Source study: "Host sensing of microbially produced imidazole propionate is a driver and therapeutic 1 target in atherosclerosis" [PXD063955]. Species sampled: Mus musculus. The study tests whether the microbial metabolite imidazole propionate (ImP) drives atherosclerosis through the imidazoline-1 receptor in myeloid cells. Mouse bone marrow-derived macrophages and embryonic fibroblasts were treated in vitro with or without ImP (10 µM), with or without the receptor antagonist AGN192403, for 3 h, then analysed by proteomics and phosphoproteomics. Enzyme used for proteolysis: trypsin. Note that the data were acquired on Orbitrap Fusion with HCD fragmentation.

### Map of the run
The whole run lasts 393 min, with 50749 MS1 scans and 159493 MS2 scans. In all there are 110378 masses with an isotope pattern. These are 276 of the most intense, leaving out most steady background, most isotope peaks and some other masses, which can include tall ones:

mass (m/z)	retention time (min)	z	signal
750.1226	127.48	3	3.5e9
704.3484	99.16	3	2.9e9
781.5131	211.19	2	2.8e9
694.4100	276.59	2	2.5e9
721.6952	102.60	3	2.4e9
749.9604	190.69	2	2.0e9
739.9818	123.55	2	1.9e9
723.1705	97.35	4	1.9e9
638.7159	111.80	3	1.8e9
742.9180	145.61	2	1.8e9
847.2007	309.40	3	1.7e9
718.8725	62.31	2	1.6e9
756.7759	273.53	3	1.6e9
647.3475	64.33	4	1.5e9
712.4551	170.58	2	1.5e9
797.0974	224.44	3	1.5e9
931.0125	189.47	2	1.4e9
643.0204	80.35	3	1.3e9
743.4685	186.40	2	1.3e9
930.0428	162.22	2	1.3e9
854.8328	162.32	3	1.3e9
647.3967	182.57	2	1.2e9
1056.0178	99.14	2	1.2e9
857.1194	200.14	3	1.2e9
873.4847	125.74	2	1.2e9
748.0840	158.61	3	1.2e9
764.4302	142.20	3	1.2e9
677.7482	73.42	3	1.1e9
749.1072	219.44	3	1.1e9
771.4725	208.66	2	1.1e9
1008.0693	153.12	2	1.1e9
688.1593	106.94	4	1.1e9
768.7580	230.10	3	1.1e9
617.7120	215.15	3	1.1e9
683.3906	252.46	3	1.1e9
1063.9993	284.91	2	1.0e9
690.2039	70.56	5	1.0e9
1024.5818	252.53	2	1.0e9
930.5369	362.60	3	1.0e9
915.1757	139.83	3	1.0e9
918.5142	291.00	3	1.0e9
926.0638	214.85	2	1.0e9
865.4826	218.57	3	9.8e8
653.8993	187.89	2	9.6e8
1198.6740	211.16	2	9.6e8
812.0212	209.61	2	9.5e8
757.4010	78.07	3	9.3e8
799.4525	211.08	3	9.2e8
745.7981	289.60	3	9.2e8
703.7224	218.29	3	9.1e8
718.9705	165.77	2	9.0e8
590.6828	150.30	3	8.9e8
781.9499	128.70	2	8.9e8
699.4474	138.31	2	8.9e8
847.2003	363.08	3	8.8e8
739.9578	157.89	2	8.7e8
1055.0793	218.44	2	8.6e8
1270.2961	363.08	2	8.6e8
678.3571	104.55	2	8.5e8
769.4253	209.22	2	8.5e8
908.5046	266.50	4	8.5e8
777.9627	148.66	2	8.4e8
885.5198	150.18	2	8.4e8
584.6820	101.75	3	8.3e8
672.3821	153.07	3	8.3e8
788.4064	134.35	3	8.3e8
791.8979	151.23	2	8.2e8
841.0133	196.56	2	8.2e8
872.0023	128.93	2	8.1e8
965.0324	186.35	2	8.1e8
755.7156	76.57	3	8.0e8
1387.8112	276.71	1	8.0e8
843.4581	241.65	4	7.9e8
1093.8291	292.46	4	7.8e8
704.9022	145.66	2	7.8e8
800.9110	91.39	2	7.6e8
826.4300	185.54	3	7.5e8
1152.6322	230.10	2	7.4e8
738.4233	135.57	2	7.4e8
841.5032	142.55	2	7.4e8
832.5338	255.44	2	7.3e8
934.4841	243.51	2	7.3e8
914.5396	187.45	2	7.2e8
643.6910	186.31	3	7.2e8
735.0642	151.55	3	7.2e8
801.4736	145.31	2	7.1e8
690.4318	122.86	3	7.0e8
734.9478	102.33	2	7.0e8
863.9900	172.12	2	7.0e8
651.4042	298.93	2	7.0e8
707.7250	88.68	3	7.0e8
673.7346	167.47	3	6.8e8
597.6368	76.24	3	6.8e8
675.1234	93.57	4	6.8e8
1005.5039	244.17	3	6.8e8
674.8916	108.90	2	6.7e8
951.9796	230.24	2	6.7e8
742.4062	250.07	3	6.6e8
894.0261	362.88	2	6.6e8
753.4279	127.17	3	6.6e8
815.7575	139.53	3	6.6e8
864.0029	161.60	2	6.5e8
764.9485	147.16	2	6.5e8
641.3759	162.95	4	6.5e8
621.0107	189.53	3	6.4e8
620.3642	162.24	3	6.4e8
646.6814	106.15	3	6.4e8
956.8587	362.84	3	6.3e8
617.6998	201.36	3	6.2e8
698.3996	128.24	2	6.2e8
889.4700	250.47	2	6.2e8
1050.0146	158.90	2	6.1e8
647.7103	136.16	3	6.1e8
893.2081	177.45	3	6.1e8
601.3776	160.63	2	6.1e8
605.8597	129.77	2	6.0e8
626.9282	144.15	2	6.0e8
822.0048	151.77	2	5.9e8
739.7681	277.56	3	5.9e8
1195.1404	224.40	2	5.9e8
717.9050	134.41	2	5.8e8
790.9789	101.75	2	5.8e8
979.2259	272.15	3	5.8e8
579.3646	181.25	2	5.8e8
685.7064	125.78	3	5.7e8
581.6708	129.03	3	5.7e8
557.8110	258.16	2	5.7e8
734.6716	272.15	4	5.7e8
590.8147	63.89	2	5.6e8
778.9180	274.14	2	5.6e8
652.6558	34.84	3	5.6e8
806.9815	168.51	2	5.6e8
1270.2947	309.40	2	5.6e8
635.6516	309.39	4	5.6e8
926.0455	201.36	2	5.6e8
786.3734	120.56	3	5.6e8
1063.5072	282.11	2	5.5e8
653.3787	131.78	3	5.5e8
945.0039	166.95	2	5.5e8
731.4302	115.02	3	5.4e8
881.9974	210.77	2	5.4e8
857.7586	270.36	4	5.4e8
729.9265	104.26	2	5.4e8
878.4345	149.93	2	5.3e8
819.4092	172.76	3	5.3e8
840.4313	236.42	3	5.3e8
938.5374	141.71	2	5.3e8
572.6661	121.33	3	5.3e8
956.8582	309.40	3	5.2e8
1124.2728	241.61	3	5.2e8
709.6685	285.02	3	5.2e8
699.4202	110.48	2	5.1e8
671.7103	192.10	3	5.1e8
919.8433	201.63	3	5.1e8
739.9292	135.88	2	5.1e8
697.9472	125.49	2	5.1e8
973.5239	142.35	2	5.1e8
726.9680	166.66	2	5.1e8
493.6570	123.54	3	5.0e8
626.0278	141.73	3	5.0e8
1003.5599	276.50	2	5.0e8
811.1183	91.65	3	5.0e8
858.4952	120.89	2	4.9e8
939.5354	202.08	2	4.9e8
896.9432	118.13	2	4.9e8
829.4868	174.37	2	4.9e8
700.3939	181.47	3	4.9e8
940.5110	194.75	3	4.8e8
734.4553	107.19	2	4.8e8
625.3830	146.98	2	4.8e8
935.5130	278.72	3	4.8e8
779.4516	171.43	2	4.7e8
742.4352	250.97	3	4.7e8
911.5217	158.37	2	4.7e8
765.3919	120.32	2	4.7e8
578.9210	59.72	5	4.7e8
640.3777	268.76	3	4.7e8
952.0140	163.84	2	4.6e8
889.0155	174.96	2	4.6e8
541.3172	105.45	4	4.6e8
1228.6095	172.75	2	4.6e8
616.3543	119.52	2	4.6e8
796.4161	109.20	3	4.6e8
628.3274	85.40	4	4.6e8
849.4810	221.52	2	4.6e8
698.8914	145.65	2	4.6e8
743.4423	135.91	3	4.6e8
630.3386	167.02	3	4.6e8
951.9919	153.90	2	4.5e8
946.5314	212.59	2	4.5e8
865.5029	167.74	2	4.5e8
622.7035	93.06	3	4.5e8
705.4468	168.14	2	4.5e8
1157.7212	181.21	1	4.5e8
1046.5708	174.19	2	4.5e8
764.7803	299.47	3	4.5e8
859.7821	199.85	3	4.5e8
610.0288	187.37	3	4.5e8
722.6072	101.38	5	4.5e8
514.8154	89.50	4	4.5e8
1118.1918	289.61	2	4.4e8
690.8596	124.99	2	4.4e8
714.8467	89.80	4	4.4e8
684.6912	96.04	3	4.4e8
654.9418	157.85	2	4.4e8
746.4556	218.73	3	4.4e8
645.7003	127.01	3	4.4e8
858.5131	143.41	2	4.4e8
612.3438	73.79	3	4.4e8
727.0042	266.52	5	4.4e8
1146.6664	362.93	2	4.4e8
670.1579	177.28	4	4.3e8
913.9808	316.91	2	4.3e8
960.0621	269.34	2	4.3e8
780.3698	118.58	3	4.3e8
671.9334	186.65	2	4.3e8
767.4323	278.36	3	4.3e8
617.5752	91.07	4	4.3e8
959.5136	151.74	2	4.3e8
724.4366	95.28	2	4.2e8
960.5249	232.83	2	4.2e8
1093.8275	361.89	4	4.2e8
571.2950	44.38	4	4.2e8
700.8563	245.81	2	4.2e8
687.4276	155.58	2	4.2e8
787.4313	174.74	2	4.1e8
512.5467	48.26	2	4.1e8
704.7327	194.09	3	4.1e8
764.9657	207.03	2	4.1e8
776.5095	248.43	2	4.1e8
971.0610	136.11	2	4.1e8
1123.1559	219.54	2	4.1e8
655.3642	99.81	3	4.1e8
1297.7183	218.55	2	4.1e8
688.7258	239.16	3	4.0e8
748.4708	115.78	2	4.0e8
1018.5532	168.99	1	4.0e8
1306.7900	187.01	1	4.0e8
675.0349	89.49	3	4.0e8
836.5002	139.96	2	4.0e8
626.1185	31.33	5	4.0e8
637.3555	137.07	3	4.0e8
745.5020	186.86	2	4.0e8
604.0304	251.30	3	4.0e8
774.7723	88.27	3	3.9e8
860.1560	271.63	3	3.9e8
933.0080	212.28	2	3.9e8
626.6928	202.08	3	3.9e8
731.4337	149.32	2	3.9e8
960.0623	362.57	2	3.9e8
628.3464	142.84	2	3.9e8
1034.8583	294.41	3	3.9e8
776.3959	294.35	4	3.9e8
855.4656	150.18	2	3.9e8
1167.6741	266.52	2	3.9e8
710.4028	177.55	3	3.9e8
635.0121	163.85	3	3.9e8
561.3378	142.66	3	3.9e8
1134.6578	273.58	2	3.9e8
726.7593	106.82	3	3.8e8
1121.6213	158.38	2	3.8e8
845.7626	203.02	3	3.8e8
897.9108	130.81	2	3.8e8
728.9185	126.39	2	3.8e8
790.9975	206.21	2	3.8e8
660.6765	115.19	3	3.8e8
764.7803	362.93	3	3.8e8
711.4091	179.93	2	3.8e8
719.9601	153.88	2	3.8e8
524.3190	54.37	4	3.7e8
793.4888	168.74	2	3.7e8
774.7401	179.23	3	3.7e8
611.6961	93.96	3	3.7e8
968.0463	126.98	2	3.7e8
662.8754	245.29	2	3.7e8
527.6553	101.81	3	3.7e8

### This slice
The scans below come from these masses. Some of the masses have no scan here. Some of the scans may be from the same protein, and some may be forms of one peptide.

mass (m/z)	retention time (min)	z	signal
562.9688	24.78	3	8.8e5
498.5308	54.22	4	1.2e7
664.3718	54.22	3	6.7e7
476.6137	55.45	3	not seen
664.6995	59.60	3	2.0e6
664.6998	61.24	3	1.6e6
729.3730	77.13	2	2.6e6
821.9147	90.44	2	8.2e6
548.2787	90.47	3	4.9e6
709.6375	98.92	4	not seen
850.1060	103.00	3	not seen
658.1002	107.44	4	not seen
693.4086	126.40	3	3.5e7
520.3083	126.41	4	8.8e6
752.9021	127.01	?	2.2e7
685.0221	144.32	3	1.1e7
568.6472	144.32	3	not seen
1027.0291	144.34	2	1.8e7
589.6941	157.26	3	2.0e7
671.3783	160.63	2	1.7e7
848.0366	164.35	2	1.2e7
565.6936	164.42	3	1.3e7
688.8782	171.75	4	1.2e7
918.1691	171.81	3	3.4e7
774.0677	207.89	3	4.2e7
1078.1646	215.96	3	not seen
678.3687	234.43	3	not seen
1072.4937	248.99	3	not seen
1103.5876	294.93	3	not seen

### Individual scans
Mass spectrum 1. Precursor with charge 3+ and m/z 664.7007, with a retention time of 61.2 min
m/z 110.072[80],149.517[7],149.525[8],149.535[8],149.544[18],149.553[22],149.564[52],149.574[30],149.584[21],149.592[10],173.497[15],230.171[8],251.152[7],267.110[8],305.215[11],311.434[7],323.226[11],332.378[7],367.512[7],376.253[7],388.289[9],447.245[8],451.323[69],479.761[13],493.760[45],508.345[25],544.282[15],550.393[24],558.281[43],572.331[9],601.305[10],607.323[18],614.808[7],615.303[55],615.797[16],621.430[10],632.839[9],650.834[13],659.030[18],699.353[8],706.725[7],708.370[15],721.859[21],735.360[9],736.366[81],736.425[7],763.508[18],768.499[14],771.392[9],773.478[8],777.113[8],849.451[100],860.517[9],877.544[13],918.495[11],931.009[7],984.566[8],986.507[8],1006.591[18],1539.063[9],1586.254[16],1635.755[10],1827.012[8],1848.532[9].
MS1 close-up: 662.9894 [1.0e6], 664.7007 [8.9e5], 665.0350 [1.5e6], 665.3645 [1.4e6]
Leading candidate: (tmtpro)-AC(cam)AELHQ(deam)NVNVK(tmtpro) (confidence 0.99)
Source protein: Vacuolar protein sorting-associated protein 35 (Vps35, Q9EQH3)
Ions assigned: y1 (451.323); y2 (550.393); y4 (763.508); y5 (877.544); y6 (1006.591); y7(2+) (572.331); b1 (376.253); b3 (607.323); b4 (736.366); b5 (849.451); b6 (986.507); b6(2+) (493.760); b7(2+) (558.281); b8(2+) (615.303); b10(2+) (721.859); b11(2+) (771.392); y5-17 (860.517); a4 (708.370); p-17(3+) (659.030); int LH (251.152); int HQ(deam) (267.110); imm(H) (110.072); intact tag (305.215)

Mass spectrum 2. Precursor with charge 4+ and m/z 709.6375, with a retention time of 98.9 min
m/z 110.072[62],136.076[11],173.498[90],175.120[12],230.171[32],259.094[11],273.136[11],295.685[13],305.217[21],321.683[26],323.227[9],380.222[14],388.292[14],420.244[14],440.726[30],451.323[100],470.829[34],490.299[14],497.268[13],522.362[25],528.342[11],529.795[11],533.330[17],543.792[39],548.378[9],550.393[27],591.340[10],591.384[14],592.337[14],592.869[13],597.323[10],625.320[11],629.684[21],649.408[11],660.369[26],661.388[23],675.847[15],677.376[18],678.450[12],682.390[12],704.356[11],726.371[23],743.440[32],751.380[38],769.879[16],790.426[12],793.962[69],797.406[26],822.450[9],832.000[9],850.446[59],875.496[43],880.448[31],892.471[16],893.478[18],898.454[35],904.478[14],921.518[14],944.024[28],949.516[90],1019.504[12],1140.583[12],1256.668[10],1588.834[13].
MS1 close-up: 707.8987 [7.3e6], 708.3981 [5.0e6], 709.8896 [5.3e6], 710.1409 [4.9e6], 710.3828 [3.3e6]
Leading candidate: (tmtpro)-GQTC(cam)VVHYTGMLEDGK(tmtpro)K(tmtpro) (confidence 0.99)
Source protein: Peptidyl-prolyl cis-trans isomerase FKBP1A (Fkbp1a, P26883)
Ions assigned: y1 (451.323); y3(2+) (470.829); y4(2+) (528.342); y5(2+) (592.869); y6(2+) (649.408); y8(2+) (743.440); y9(2+) (793.962); y10(2+) (875.496); y11(2+) (944.024); y11(3+) (629.684); b2 (490.299); b3 (591.340); b4 (751.380); b5 (850.446); b6 (949.516); b7(2+) (543.792); b8(2+) (625.320); b9(2+) (675.847); b10(2+) (704.356); b11(2+) (769.879); a5 (822.450); a6 (921.518); imm(H) (110.072); imm(Y) (136.076); intact tag (305.217)

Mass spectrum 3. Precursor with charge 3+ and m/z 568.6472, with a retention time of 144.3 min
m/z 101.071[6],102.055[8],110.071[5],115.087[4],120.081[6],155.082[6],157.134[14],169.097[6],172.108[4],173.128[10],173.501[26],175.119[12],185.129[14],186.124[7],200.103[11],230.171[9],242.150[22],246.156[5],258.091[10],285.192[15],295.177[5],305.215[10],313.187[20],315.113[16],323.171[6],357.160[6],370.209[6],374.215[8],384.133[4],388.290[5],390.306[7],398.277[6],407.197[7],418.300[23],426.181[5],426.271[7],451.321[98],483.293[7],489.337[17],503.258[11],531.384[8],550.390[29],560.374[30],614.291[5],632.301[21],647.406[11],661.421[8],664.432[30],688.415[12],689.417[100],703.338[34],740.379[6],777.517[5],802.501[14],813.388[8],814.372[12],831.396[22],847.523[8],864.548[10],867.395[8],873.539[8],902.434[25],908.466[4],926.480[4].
Leading candidate: (tmtpro)-IAAEIAQAEEQAR (confidence 0.99)
Source protein: SWI/SNF-related matrix-associated actin-dependent regulator of chromatin subfamily E member 1 (Smarce1, O54941)
Ions assigned: y1 (175.119); y2 (246.156); y3 (374.215); y4 (503.258); y5 (632.301); y6 (703.338); y7 (831.396); y8 (902.434); b1 (418.300); b2 (489.337); b3 (560.374); b4 (689.417); b5 (802.501); b6 (873.539); y5-18 (614.291); y7-18 (813.388); y7-17 (814.372); y7-18(2+) (407.197); a1 (390.306); a4 (661.421); int IA-28 (157.134); int AQ-28 (172.108); int IA (185.129); int AQ (200.103); int IAQ (313.187); imm(Q) (101.071); imm(E) (102.055); intact tag (305.215)

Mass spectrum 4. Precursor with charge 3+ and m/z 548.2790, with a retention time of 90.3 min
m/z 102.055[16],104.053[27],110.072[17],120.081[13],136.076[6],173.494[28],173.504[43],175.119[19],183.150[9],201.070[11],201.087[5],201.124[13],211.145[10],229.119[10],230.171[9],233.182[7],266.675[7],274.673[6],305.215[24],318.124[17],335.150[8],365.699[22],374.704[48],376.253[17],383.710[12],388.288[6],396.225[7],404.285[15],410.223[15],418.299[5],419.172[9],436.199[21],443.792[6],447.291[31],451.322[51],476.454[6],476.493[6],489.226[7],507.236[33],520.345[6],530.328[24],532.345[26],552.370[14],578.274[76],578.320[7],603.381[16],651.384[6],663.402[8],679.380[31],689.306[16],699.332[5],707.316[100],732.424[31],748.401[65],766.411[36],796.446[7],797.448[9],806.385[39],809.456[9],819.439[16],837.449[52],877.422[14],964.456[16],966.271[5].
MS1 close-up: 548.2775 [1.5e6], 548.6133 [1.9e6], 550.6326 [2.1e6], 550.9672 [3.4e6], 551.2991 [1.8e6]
Leading candidate: (tmtpro)-AATMSAVEAATC(cam)R (confidence 0.99)
Source protein: Pyrroline-5-carboxylate reductase 3 (Pycr3, Q9DCC4)
Ions assigned: y1 (175.119); y2 (335.150); y3 (436.199); y4 (507.236); y5 (578.274); y6 (707.316); y7 (806.385); y8 (877.422); y9 (964.456); b1 (376.253); b2 (447.291); b4 (679.380); b5 (766.411); b6 (837.449); y2-17 (318.124); y3-17 (419.172); y4-18 (489.226); y6-18 (689.306); b3-18 (530.328); b5-18 (748.401); b6-18 (819.439); a3 (520.345); a4 (651.384); a6 (809.456); int EA (201.087); int VE-28 (201.124); int VE (229.119); imm(E) (102.055); imm(M) (104.053); intact tag (305.215)

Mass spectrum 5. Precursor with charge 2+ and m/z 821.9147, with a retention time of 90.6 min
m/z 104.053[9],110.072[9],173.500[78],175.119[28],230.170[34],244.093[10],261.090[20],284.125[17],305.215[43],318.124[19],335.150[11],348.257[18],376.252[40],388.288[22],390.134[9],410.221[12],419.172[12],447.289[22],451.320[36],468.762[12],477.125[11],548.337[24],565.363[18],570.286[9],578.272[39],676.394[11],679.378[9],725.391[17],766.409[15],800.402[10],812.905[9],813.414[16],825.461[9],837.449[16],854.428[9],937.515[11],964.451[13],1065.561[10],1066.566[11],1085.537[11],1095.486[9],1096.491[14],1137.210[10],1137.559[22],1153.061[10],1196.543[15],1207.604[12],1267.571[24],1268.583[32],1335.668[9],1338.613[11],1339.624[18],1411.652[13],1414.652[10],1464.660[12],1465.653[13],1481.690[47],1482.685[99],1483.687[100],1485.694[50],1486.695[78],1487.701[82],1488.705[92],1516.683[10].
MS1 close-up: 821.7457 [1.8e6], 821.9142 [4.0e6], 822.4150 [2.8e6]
The same neutral mass as scan 4, at another charge and at about the same time. Recurring here: that scan's b2, b4, b5, b6, y1, y2, y5 and y9.
Leading candidate: (tmtpro)-AATMSAVEAATC(cam)R (confidence 0.99)
Source protein: Pyrroline-5-carboxylate reductase 3 (Pycr3, Q9DCC4)
Ions assigned: y1 (175.119); y2 (335.150); y5 (578.272); y9 (964.451); y10 (1095.486); y11 (1196.543); y12 (1267.571); b1 (376.252); b2 (447.289); b3 (548.337); b4 (679.378); b5 (766.409); b6 (837.449); b8 (1065.561); y2-17 (318.124); y3-17 (419.172); a1 (348.257); p-18(2+) (812.905); imm(M) (104.053); intact tag (305.215); p-18(2+) iso1 (813.414); b8 iso1 (1066.566); y12 iso1 (1268.583)

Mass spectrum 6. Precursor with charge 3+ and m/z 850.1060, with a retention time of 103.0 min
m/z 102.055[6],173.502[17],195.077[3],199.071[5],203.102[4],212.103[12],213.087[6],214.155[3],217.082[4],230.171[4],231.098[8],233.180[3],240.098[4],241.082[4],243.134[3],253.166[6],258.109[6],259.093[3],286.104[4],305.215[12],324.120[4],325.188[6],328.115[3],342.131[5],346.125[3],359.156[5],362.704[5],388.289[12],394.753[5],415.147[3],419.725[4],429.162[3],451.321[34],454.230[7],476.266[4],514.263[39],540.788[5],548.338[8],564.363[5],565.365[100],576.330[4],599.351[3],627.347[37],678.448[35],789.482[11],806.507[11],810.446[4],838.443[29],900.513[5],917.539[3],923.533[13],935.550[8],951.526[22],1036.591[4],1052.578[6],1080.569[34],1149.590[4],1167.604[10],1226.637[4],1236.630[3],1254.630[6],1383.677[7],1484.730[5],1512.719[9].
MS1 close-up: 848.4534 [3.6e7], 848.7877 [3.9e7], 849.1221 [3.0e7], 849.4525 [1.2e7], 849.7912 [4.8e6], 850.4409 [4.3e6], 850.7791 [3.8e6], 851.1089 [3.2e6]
Leading candidate: IREDLPNLESSEETEQINK(tmtpro) (confidence 0.99)
Source protein: Vacuolar protein sorting-associated protein 35 (Vps35, Q9EQH3)
Ions assigned: y1 (451.321); y2 (565.365); y3 (678.448); y4 (806.507); y5 (935.550); y6 (1036.591); b4 (514.263); b5 (627.347); b6(2+) (362.704); b7 (838.443); b7(2+) (419.725); b8 (951.526); b8(2+) (476.266); b9 (1080.569); b9(2+) (540.788); b10 (1167.604); b11 (1254.630); b12 (1383.677); b13 (1512.719); y2-17 (548.338); y4-17 (789.482); y5-18 (917.539); b2-17 (253.166); b10-18 (1149.590); b11-18 (1236.630); a5 (599.351); a7 (810.446); a8 (923.533); a9 (1052.578); a11 (1226.637); a13 (1484.730); int ES-18 (199.071); int ET-28 (203.102); int PN (212.103); int ET-18 (213.087); int ES (217.082); int ET (231.098); int EQ-18 (240.098); int EE-18 (241.082); int LE (243.134); int EQ (258.109); int EE (259.093); int LPN (325.188); int SEE-18 (328.115); int SEE (346.125); int TEQ (359.156); int PNLE (454.230); imm(E) (102.055); intact tag (305.215)

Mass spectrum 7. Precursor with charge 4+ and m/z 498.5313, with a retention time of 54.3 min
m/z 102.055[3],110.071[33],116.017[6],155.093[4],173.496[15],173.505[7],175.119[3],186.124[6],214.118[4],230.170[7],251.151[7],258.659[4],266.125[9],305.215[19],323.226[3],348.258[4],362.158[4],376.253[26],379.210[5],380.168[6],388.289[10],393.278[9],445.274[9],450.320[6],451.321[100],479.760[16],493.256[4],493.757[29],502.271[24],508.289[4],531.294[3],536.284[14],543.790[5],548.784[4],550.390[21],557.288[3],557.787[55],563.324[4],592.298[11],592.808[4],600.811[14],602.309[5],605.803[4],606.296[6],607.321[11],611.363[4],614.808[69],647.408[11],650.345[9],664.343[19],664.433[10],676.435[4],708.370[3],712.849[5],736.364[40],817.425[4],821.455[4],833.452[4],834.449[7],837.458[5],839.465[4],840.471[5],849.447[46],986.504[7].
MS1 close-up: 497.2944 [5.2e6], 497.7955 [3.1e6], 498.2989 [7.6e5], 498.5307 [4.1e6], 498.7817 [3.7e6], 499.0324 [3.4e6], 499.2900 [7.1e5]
Compared with scan 1, the neutral mass is about 0.98 Da lighter. Recurring here: scan 1's b1, b3, b4, b5, b6, b6(2+), y1 and y2. Moved by the same mass, divided by the ion's charge: scan 1's b7(2+) to 557.787, b8(2+) to 614.808.
Leading candidate: (tmtpro)-AC(cam)AELHQNVNVK(tmtpro) (confidence 0.99)
Source protein: Vacuolar protein sorting-associated protein 35 (Vps35, Q9EQH3)
Ions assigned: y1 (451.321); y2 (550.390); y3 (664.433); b1 (376.253); b2 (536.284); b3 (607.321); b4 (736.364); b5 (849.447); b6 (986.504); b6(2+) (493.757); b7(2+) (557.787); b8(2+) (614.808); b9(2+) (664.343); y3-17 (647.408); y7-17(2+) (563.324); b7-18(2+) (548.784); b8-18(2+) (605.803); b8-17(2+) (606.296); b10-17(2+) (712.849); a1 (348.258); a2 (508.289); a4 (708.370); a5 (821.455); int NV-28 (186.124); int NV (214.118); int LH (251.151); int HQ (266.125); int LHQ (379.210); int HQN (380.168); int LHQN (493.256); imm(E) (102.055); imm(H) (110.071); intact tag (305.215)

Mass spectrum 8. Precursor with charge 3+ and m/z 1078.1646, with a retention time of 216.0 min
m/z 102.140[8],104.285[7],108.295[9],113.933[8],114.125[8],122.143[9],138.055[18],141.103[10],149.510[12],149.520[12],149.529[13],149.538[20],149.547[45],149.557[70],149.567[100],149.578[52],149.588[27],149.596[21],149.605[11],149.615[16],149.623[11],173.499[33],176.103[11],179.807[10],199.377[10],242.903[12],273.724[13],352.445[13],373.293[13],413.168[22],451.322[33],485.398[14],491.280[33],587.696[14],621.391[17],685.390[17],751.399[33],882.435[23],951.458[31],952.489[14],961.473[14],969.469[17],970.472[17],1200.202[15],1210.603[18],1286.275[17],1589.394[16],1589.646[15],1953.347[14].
Leading candidate: (tmtpro)-GEPYMSIQPAEDPDDYDDGFSM(ox)K(tmtpro) with an M+1 precursor (confidence 0.90)
Source protein: SWI/SNF-related matrix-associated actin-dependent regulator of chromatin subfamily E member 1 (Smarce1, O54941)
Ions assigned: y1 (451.322); y3 (685.390); b2 (491.280); b4 (751.399); b5 (882.435); b6 (969.469); b8 (1210.603); y3-64 (621.391); b6-18 (951.458); int PAED (413.168); b6 iso1 (970.472)

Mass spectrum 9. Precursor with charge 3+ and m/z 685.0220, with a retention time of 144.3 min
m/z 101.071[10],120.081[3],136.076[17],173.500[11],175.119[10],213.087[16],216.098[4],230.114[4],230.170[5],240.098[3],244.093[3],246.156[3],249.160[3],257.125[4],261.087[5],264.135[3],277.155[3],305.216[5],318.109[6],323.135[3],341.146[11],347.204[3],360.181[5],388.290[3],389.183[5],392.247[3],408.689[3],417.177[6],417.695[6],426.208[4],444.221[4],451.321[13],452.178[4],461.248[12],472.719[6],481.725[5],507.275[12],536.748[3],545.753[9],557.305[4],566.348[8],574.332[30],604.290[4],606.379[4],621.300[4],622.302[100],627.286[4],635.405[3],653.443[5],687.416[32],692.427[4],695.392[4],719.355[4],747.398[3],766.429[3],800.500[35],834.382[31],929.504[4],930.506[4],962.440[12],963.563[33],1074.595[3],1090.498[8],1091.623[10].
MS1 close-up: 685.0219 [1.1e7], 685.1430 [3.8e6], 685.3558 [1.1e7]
Leading candidate: (tmtpro)-SDDPDQQYLILNTAR (confidence 0.99)
Source protein: Vacuolar protein sorting-associated protein 35 (Vps35, Q9EQH3)
Ions assigned: y1 (175.119); y2 (246.156); y3 (347.204); y4 (461.248); y5 (574.332); y6 (687.416); y7 (800.500); y8 (963.563); y9 (1091.623); b1 (392.247); b2 (507.275); b3 (622.302); b4 (719.355); b5 (834.382); b6 (962.440); b7 (1090.498); y4-17 (444.221); y5-17 (557.305); y9-17 (1074.595); b3-18 (604.290); int DP (213.087); int NT (216.098); int DQ (244.093); int YL-28 (249.160); int QQ (257.125); int YL (277.155); int PDQ (341.146); imm(Q) (101.071); imm(Y) (136.076); intact tag (305.216)

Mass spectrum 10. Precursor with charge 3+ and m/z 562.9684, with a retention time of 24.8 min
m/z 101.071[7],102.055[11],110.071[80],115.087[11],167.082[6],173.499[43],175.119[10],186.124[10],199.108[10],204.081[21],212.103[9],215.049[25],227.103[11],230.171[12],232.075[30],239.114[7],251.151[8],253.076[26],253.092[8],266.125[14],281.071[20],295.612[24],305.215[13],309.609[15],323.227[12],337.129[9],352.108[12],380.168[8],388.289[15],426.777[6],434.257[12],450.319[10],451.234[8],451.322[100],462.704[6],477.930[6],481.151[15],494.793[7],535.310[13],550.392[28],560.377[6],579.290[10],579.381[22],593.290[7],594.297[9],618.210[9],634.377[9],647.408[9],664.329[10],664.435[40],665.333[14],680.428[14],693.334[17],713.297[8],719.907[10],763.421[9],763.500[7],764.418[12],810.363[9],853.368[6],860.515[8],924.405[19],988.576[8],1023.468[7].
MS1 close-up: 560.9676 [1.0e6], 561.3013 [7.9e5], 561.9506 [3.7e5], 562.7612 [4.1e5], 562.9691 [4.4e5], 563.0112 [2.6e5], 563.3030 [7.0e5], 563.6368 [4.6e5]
Compared with scan 7, the neutral mass is about 304.21 Da lighter. Recurring here: scan 7's y1, y2 and y3. Moved by the same mass, divided by the ion's charge: scan 7's b2 to 232.075, b8(2+) to 462.704.
Leading candidate: AC(cam)AELHQNVNVK(tmtpro) (confidence 0.99)
Source protein: Vacuolar protein sorting-associated protein 35 (Vps35, Q9EQH3)
Ions assigned: y1 (451.322); y2 (550.392); y3 (664.435); y4 (763.500); b2 (232.075); b7 (810.363); b8 (924.405); b8(2+) (462.704); b9 (1023.468); y3-17 (647.408); y5-17 (860.515); y6-17 (988.576); y6-17(2+) (494.793); y10-17(2+) (719.907); a2 (204.081); int HQN (380.168); int AELH (451.234); imm(Q) (101.071); imm(E) (102.055); imm(H) (110.071); intact tag (305.215)

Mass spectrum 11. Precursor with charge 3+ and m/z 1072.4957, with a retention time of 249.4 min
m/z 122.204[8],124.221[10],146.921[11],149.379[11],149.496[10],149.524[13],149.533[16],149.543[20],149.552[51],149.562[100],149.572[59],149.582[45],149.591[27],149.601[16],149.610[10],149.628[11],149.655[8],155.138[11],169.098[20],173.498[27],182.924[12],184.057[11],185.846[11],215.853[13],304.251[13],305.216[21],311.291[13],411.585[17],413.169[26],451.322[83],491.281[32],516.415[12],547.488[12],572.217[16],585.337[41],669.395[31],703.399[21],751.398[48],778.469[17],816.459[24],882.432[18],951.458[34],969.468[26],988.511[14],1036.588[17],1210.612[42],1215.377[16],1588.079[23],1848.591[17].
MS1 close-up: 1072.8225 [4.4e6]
Leading candidate: (tmtpro)-GEPYMSIQPAEDPDDYDDGFSMK(tmtpro) (confidence 0.90)
Source protein: SWI/SNF-related matrix-associated actin-dependent regulator of chromatin subfamily E member 1 (Smarce1, O54941)
Ions assigned: y1 (451.322); y3 (669.395); y4 (816.459); y6 (988.511); b2 (491.281); b4 (751.398); b5 (882.432); b6 (969.468); b8 (1210.612); b6-18 (951.458); int PAED (413.169); intact tag (305.216)

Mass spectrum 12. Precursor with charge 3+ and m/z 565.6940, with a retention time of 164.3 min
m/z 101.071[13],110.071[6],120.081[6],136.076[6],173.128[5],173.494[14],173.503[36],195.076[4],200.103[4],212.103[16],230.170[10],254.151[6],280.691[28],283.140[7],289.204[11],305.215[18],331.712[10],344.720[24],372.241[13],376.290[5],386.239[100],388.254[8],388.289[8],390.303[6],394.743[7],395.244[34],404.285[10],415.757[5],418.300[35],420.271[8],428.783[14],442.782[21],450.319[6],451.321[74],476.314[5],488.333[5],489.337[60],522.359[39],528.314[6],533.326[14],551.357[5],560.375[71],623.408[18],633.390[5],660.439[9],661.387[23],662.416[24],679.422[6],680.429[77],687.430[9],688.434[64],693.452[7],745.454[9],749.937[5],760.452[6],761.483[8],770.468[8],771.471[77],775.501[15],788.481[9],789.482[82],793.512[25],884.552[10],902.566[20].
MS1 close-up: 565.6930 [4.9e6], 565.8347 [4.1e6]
Leading candidate: (tmtpro)-IAAQTLLGTAK(tmtpro) (confidence 0.99)
Source protein: Pyrroline-5-carboxylate reductase 3 (Pycr3, Q9DCC4)
Ions assigned: y1 (451.321); y2 (522.359); y3 (623.408); y4 (680.429); y5 (793.512); b1 (418.300); b2 (489.337); b3 (560.375); b4 (688.434); b5 (789.482); b6 (902.566); y4-18 (662.416); y4-18(2+) (331.712); y5-18 (775.501); y5-18(2+) (388.254); b5-18 (771.471); b6-18 (884.552); a1 (390.303); a4 (660.439); a5 (761.483); int AQ (200.103); imm(Q) (101.071); intact tag (305.215)

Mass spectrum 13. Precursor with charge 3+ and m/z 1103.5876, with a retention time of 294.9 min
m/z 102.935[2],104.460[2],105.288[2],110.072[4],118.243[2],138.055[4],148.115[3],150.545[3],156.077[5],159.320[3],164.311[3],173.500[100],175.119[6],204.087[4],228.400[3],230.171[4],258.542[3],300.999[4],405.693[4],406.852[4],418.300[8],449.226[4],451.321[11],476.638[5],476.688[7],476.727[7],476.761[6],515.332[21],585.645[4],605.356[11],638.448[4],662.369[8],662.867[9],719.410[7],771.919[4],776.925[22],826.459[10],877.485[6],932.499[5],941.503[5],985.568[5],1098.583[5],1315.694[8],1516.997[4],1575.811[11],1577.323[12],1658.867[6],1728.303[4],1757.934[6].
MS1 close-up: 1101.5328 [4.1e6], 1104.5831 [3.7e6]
Leading candidate: (tmtpro)-LEDK(tmtpro)DDLDVTELSNEQLLDQLVR (confidence 0.90)
Source protein: Thymopoietin (Tmpo, Q3U955)
Ions assigned: y1 (175.119); y4 (515.332); b1 (418.300); b3 (662.369); b5(2+) (605.356); b6(2+) (662.867); b7(2+) (719.410); b8(2+) (776.925); b9(2+) (826.459); b11(2+) (941.503); b14(2+) (1098.583); y20-17(2+) (1315.694); b11-18(2+) (932.499)

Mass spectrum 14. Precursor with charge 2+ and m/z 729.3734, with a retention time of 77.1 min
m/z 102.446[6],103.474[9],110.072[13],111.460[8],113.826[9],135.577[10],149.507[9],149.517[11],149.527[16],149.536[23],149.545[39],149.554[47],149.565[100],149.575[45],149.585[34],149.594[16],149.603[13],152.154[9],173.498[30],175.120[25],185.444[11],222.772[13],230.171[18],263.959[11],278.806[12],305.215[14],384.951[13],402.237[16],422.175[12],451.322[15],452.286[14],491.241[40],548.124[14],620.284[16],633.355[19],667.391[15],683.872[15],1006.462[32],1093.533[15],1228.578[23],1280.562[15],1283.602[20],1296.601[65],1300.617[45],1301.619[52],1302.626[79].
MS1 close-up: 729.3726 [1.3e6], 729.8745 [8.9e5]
Leading candidate: (tmtpro)-FGVTEEGC(cam)VR (confidence 0.90)
Source protein: Pseudouridylate synthase PUS7L (Pus7l, Q8CE46)
Ions assigned: y1 (175.120); y4 (491.241); y5 (620.284); y9 (1006.462); b1 (452.286); intact tag (305.215)

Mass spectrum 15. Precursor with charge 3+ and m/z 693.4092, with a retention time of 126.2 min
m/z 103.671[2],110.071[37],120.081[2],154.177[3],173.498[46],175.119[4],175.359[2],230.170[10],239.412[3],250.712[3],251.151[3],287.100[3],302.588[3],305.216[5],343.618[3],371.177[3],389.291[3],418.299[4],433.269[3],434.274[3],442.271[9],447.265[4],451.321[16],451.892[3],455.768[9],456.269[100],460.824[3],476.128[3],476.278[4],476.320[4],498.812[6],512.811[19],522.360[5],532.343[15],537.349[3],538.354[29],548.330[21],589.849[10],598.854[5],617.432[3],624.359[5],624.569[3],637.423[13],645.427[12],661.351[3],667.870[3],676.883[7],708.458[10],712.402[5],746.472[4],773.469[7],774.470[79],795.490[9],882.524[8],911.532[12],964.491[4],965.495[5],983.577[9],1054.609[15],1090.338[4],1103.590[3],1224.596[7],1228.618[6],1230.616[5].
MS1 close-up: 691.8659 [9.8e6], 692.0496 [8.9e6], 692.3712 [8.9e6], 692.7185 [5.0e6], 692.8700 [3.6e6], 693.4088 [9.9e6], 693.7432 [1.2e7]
Leading candidate: (tmtpro)-LNLEHIATSSAVSK(tmtpro) (confidence 0.99)
Source protein: Vacuolar protein sorting-associated protein 35 (Vps35, Q9EQH3)
Ions assigned: y1 (451.321); y2 (538.354); y3 (637.423); y4 (708.458); y5 (795.490); y6 (882.524); y7 (983.577); y8 (1054.609); b1 (418.299); b2 (532.343); b3 (645.427); b4 (774.470); b5 (911.532); b5(2+) (456.269); b6(2+) (512.811); b7(2+) (548.330); b8(2+) (598.854); b5-18(2+) (447.265); b8-18(2+) (589.849); b10-18(2+) (676.883); b11-18(2+) (712.402); a3 (617.432); a4 (746.472); int HI (251.151); imm(H) (110.071); intact tag (305.216)

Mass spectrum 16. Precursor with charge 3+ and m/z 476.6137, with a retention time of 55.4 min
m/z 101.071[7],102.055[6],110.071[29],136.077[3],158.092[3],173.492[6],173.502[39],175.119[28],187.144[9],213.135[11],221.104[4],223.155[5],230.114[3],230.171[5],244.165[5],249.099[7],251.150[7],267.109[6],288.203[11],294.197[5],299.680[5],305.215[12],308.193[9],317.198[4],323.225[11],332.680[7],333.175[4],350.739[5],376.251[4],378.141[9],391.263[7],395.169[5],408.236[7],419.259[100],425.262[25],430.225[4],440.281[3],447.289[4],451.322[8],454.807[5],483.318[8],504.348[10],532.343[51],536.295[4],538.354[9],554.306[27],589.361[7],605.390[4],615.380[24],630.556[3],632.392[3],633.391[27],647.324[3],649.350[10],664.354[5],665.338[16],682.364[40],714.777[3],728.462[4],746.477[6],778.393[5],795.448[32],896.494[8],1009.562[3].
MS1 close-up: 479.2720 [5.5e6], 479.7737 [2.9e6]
Leading candidate: (tmtpro)-NLTLQEHLR (confidence 0.99)
Source protein: Centrosomal protein of 85 kDa (Cep85, Q8BMK0)
Ions assigned: y1 (175.119); y2 (288.203); y3 (425.262); y3(2+) (213.135); y4 (554.306); y5 (682.364); y6 (795.448); y7 (896.494); b1 (419.259); b2 (532.343); b3 (633.391); b4 (746.477); y1-17 (158.092); y3-17 (408.236); y4-18 (536.295); y5-18 (664.354); y5-17 (665.338); y5-18(2+) (332.680); y5-17(2+) (333.175); b3-18 (615.380); b4-18 (728.462); a1 (391.263); a2 (504.348); a3 (605.390); int HL-28 (223.155); int EH-18 (249.099); int HL (251.150); int EH (267.109); int QEH (395.169); imm(Q) (101.071); imm(E) (102.055); imm(H) (110.071); intact tag (305.215)

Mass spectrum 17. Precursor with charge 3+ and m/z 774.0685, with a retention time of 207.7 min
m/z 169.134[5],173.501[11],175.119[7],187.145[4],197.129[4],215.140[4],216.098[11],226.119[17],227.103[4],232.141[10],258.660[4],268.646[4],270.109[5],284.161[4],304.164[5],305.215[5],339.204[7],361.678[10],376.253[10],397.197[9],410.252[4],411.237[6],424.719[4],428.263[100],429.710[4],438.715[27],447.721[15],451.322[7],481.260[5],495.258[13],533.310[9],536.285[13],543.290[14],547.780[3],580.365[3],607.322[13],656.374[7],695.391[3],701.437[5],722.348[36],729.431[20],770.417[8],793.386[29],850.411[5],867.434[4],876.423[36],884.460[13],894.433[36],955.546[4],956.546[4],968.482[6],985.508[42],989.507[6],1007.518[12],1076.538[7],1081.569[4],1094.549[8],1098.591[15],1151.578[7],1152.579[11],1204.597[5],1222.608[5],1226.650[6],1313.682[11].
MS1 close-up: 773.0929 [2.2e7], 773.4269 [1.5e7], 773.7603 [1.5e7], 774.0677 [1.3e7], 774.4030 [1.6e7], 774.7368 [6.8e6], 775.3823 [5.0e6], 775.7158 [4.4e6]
Leading candidate: (tmtpro)-AC(cam)ADATLSQITNNIDPVGR (confidence 0.99)
Source protein: Guanine nucleotide-binding protein G(I)/G(S)/G(T) subunit beta-1 (Gnb1, P62874)
Ions assigned: y1 (175.119); y2 (232.141); y4 (428.263); y5 (543.290); y6 (656.374); y7 (770.417); y8 (884.460); y9 (985.508); y10 (1098.591); y11 (1226.650); y12 (1313.682); b1 (376.253); b2 (536.285); b3 (607.322); b4 (722.348); b5 (793.386); b6 (894.433); b7 (1007.518); b8 (1094.549); b9 (1222.608); y4-18 (410.252); y4-17 (411.237); y8-17 (867.434); y9-17 (968.482); y10-17 (1081.569); b6-18 (876.423); b7-18 (989.507); b8-18 (1076.538); b9-18 (1204.597); int PV-28 (169.134); int TL-28 (187.145); int PV (197.129); int TL (215.140); int SQ (216.098); intact tag (305.215)

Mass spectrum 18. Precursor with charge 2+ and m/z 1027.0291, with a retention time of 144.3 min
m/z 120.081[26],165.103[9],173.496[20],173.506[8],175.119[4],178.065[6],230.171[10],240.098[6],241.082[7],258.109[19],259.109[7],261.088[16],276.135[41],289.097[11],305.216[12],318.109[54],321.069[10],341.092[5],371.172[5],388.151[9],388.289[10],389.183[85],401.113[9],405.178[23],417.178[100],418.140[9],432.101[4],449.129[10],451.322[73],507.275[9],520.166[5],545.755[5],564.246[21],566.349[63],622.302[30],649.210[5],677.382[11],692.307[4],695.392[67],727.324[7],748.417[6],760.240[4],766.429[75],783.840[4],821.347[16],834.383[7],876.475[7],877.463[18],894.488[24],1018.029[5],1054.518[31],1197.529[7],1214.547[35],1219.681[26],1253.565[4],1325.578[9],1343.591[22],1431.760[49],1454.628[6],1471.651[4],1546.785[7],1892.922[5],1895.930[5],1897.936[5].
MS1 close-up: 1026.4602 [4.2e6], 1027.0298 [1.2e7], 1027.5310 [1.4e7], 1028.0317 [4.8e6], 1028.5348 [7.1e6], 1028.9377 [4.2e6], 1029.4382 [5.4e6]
The same neutral mass as scan 9, in a different charge state and at about the same time. Recurring here: scan 9's b2, b3, b5 and y1.
Leading candidate: (tmtpro)-SDDPDQQYLILNTAR (confidence 0.90)
Source protein: Vacuolar protein sorting-associated protein 35 (Vps35, Q9EQH3)
Ions assigned: y1 (175.119); y10 (1219.681); y12 (1431.760); y13 (1546.785); b2 (507.275); b3 (622.302); b5 (834.383); b8 (1253.565); p-18(2+) (1018.029); intact tag (305.216)

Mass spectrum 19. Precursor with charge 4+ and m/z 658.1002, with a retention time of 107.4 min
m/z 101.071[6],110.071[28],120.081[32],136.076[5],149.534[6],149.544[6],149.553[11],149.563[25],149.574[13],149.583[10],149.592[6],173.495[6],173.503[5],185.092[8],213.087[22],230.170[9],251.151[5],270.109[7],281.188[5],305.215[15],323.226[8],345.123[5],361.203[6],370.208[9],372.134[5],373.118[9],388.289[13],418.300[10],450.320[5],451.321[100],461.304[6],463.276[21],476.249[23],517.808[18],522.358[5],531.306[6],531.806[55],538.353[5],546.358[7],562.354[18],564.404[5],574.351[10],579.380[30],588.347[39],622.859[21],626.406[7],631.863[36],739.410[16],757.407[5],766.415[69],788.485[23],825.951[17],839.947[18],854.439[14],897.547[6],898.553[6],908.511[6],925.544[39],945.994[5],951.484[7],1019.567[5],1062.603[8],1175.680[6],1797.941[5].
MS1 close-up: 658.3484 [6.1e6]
Leading candidate: (tmtpro)-IQLEHHISPGDFPDC(cam)QK(tmtpro) (confidence 0.99)
Source protein: EH domain-containing protein 2 (Ehd2, Q8BH64)
Ions assigned: y1 (451.321); y2 (579.380); y3 (739.410); y3(2+) (370.208); y4 (854.439); y5 (951.484); y5(2+) (476.249); b1 (418.300); b2 (546.358); b4 (788.485); b5 (925.544); b5(2+) (463.276); b6 (1062.603); b6(2+) (531.806); b7 (1175.680); b7(2+) (588.347); b8(2+) (631.863); b11(2+) (766.415); b12(2+) (839.947); b14(2+) (945.994); y2-17 (562.354); b5-17 (908.511); b8-18(2+) (622.859); b11-18(2+) (757.407); a5 (897.547); int SP (185.092); int PD (213.087); int HI (251.151); int PGD (270.109); int PDC(cam) (373.118); imm(Q) (101.071); imm(H) (110.071); imm(F) (120.081); intact tag (305.215); a5 iso1 (898.553)

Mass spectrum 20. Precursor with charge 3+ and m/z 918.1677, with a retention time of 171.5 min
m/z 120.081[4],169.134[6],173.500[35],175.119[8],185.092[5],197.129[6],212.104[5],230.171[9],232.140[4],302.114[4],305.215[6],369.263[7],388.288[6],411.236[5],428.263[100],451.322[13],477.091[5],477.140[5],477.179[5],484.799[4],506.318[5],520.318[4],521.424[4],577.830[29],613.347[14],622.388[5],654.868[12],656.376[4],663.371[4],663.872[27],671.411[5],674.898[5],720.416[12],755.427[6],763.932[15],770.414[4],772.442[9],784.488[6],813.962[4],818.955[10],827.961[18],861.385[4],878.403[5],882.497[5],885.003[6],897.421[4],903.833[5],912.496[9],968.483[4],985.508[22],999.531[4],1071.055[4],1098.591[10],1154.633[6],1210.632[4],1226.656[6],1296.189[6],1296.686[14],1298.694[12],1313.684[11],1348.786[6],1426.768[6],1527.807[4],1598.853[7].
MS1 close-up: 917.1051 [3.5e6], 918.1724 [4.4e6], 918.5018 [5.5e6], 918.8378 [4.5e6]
Against scan 17, the neutral mass is about 432.30 Da heavier. Shared peaks include that scan's y2, y4, y6, y7, y9, y10, y11 and y12.
Leading candidate: (tmtpro)-K(tmtpro)AC(cam)ADATLSQITNNIDPVGR (confidence 0.99)
Source protein: Guanine nucleotide-binding protein G(I)/G(S)/G(T) subunit beta-1 (Gnb1, P62874)
Ions assigned: y1 (175.119); y2 (232.140); y4 (428.263); y6 (656.376); y7 (770.414); y9 (985.508); y10 (1098.591); y11 (1226.656); y12 (1313.684); y13 (1426.768); y14 (1527.807); y15 (1598.853); b1(2+) (369.263); b3(2+) (484.799); b4(2+) (520.318); b5(2+) (577.830); b6(2+) (613.347); b7(2+) (663.872); b8(2+) (720.416); b9(2+) (763.932); b10(2+) (827.961); y4-17 (411.236); y9-17 (968.483); b7-18(2+) (654.868); b10-18(2+) (818.955); p-17(3+) (912.496); int PV-28 (169.134); int PV (197.129); intact tag (305.215)

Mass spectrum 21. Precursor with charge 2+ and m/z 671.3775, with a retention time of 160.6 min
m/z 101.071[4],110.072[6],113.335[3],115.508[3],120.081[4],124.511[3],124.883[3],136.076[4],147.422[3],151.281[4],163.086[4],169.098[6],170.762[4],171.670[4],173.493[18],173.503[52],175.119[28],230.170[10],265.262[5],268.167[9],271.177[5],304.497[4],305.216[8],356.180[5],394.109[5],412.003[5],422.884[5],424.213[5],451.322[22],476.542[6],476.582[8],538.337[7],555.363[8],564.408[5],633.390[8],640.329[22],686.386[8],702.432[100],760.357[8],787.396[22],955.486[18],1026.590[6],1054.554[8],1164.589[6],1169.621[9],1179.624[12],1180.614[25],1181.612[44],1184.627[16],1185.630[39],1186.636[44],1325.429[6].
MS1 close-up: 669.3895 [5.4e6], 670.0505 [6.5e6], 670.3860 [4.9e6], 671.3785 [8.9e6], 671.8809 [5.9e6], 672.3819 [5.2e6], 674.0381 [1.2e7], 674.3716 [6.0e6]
Leading candidate: (tmtpro)-GYDFPAVLR (confidence 0.99)
Source protein: EH domain-containing protein 2 (Ehd2, Q8BH64)
Ions assigned: y1 (175.119); y5 (555.363); y6 (702.432); b3 (640.329); b4 (787.396); b6 (955.486); b7 (1054.554); y2-17 (271.177); y5-17 (538.337); int PAV (268.167); imm(F) (120.081); imm(Y) (136.076); intact tag (305.216)

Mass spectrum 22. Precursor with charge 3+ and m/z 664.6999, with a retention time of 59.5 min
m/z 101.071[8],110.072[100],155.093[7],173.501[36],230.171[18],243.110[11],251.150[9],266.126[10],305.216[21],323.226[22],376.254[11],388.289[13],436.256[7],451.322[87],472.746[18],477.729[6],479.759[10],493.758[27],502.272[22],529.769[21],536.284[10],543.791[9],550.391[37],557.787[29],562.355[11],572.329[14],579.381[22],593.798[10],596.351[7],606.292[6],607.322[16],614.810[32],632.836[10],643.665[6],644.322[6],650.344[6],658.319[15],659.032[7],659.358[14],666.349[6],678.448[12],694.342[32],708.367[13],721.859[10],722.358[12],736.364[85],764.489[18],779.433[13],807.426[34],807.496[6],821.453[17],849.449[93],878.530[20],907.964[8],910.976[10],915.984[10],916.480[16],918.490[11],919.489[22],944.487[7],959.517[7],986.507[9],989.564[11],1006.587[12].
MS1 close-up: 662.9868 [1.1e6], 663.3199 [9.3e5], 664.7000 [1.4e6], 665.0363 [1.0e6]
The same precursor as scan 1, but 2 min earlier. A modification may sit on another residue here, which would move the fragments between the two sites. The peaks in common include that scan's b5, b6, b6(2+), b10(2+), y1, y2, y6 and y7(2+).
Leading candidate: (tmtpro)-AC(cam)AELHQNVN(deam)VK(tmtpro) (confidence 0.98)
Source protein: Vacuolar protein sorting-associated protein 35 (Vps35, Q9EQH3)
Ions assigned: y1 (451.322); y2 (550.391); y4 (764.489); y5 (878.530); y6 (1006.587); y7(2+) (572.329); b1 (376.254); b2 (536.284); b3 (607.322); b4 (736.364); b5 (849.449); b6 (986.507); b6(2+) (493.758); b7(2+) (557.787); b8(2+) (614.810); b10(2+) (721.859); y6-17 (989.564); b8-17(2+) (606.292); a4 (708.367); a5 (821.453); p-17(3+) (659.032); int QN (243.110); int LH (251.150); int HQ (266.126); imm(Q) (101.071); imm(H) (110.072); intact tag (305.216); b10(2+) iso1 (722.358)

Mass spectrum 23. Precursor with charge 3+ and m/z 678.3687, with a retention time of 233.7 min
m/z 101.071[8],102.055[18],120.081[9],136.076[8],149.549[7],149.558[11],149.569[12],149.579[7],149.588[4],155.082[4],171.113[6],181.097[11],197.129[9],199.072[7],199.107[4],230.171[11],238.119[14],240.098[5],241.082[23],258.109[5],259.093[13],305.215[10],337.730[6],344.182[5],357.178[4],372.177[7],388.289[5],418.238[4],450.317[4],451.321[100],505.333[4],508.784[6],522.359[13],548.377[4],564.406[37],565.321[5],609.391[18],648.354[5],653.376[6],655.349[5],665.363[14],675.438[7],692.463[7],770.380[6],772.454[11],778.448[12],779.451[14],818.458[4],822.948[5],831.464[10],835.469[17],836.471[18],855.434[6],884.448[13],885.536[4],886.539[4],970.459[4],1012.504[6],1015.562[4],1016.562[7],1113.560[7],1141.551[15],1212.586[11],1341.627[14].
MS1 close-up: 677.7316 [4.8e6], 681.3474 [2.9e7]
Leading candidate: (ac)-SELDQLRQEAEQLK(tmtpro) (confidence 0.99)
Source protein: Guanine nucleotide-binding protein G(I)/G(S)/G(T) subunit beta-1 (Gnb1, P62874)
Ions assigned: y1 (451.321); y2 (564.406); y3 (692.463); y8(2+) (653.376); y11(2+) (831.464); b2 (259.093); b3 (372.177); b7 (884.448); b8 (1012.504); b9 (1141.551); b10 (1212.586); b11 (1341.627); y3-17 (675.438); y11-17(2+) (822.948); b2-18 (241.082); a1 (102.055); a3 (344.182); a9 (1113.560); int QE-18 (240.098); int QE (258.109); int LDQ (357.178); imm(Q) (101.071); intact tag (305.215)
Probably mixed in: (tmtpro)-SLC(cam)LGPTLIYSAK(tmtpro) (3+), giving b2 (505.333); y2 (522.359); y3 (609.391); b3 (665.363); y4 (772.454); b4 (778.448); b5 (835.469); y5 (885.536)

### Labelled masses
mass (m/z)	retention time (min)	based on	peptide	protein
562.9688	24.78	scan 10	AC(cam)AELHQNVNVK(tmtpro)	Vps35
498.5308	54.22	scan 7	(tmtpro)-AC(cam)AELHQNVNVK(tmtpro)	Vps35
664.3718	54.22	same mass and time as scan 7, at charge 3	(tmtpro)-AC(cam)AELHQNVNVK(tmtpro)	Vps35
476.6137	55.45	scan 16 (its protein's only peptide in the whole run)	(tmtpro)-NLTLQEHLR	Cep85 (rests on one peptide)
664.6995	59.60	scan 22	(tmtpro)-AC(cam)AELHQNVN(deam)VK(tmtpro)	Vps35
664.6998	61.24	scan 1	(tmtpro)-AC(cam)AELHQ(deam)NVNVK(tmtpro)	Vps35
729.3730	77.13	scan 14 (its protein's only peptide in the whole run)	(tmtpro)-FGVTEEGC(cam)VR	Pus7l (rests on one peptide)
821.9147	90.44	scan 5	(tmtpro)-AATMSAVEAATC(cam)R	Pycr3
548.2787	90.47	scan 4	(tmtpro)-AATMSAVEAATC(cam)R	Pycr3
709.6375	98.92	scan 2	(tmtpro)-GQTC(cam)VVHYTGMLEDGK(tmtpro)K(tmtpro)	Fkbp1a
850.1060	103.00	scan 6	IREDLPNLESSEETEQINK(tmtpro)	Vps35
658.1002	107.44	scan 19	(tmtpro)-IQLEHHISPGDFPDC(cam)QK(tmtpro)	Ehd2
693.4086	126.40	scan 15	(tmtpro)-LNLEHIATSSAVSK(tmtpro)	Vps35
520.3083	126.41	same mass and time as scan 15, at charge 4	(tmtpro)-LNLEHIATSSAVSK(tmtpro)	Vps35
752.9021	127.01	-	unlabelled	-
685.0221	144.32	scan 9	(tmtpro)-SDDPDQQYLILNTAR	Vps35
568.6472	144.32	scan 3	(tmtpro)-IAAEIAQAEEQAR	Smarce1
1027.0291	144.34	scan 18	(tmtpro)-SDDPDQQYLILNTAR	Vps35
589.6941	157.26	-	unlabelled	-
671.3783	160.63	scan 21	(tmtpro)-GYDFPAVLR	Ehd2
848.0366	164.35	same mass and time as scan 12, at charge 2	(tmtpro)-IAAQTLLGTAK(tmtpro)	Pycr3
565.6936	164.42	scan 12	(tmtpro)-IAAQTLLGTAK(tmtpro)	Pycr3
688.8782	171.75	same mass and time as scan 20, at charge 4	(tmtpro)-K(tmtpro)AC(cam)ADATLSQITNNIDPVGR	Gnb1
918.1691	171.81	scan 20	(tmtpro)-K(tmtpro)AC(cam)ADATLSQITNNIDPVGR	Gnb1
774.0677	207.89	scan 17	(tmtpro)-AC(cam)ADATLSQITNNIDPVGR	Gnb1
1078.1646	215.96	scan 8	(tmtpro)-GEPYMSIQPAEDPDDYDDGFSM(ox)K(tmtpro) with an M+1 precursor	Smarce1
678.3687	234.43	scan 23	(ac)-SELDQLRQEAEQLK(tmtpro)	Gnb1
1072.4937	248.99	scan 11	(tmtpro)-GEPYMSIQPAEDPDDYDDGFSMK(tmtpro)	Smarce1
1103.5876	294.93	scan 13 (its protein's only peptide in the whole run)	(tmtpro)-LEDK(tmtpro)DDLDVTELSNEQLLDQLVR	Tmpo (rests on one peptide)

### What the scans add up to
- Scans 1, 6, 7, 9, 10, 15, 18 and 22: 4 peptides of Vacuolar protein sorting-associated protein 35 (Vps35, Q9EQH3). These scans cover residues 285-296, 383-396, 500-514 and 750-768 of its 796 residues.
- Scans 3, 8 and 11: 2 peptides of SWI/SNF-related matrix-associated actin-dependent regulator of chromatin subfamily E member 1 (Smarce1, O54941). These scans cover residues 167-189 and 285-297 of its 411 residues.
- Scans 4, 5 and 12: 2 peptides of Pyrroline-5-carboxylate reductase 3 (Pycr3, Q9DCC4). These scans cover residues 208-218 and 255-267 of its 274 residues.
- Scans 17, 20 and 23: 3 peptides of Guanine nucleotide-binding protein G(I)/G(S)/G(T) subunit beta-1 (Gnb1, P62874). These scans cover residues 2-15 and 23-42 of its 340 residues.
- Scans 19 and 21: 2 peptides of EH domain-containing protein 2 (Ehd2, Q8BH64). These scans cover residues 168-176 and 342-358 of its 543 residues.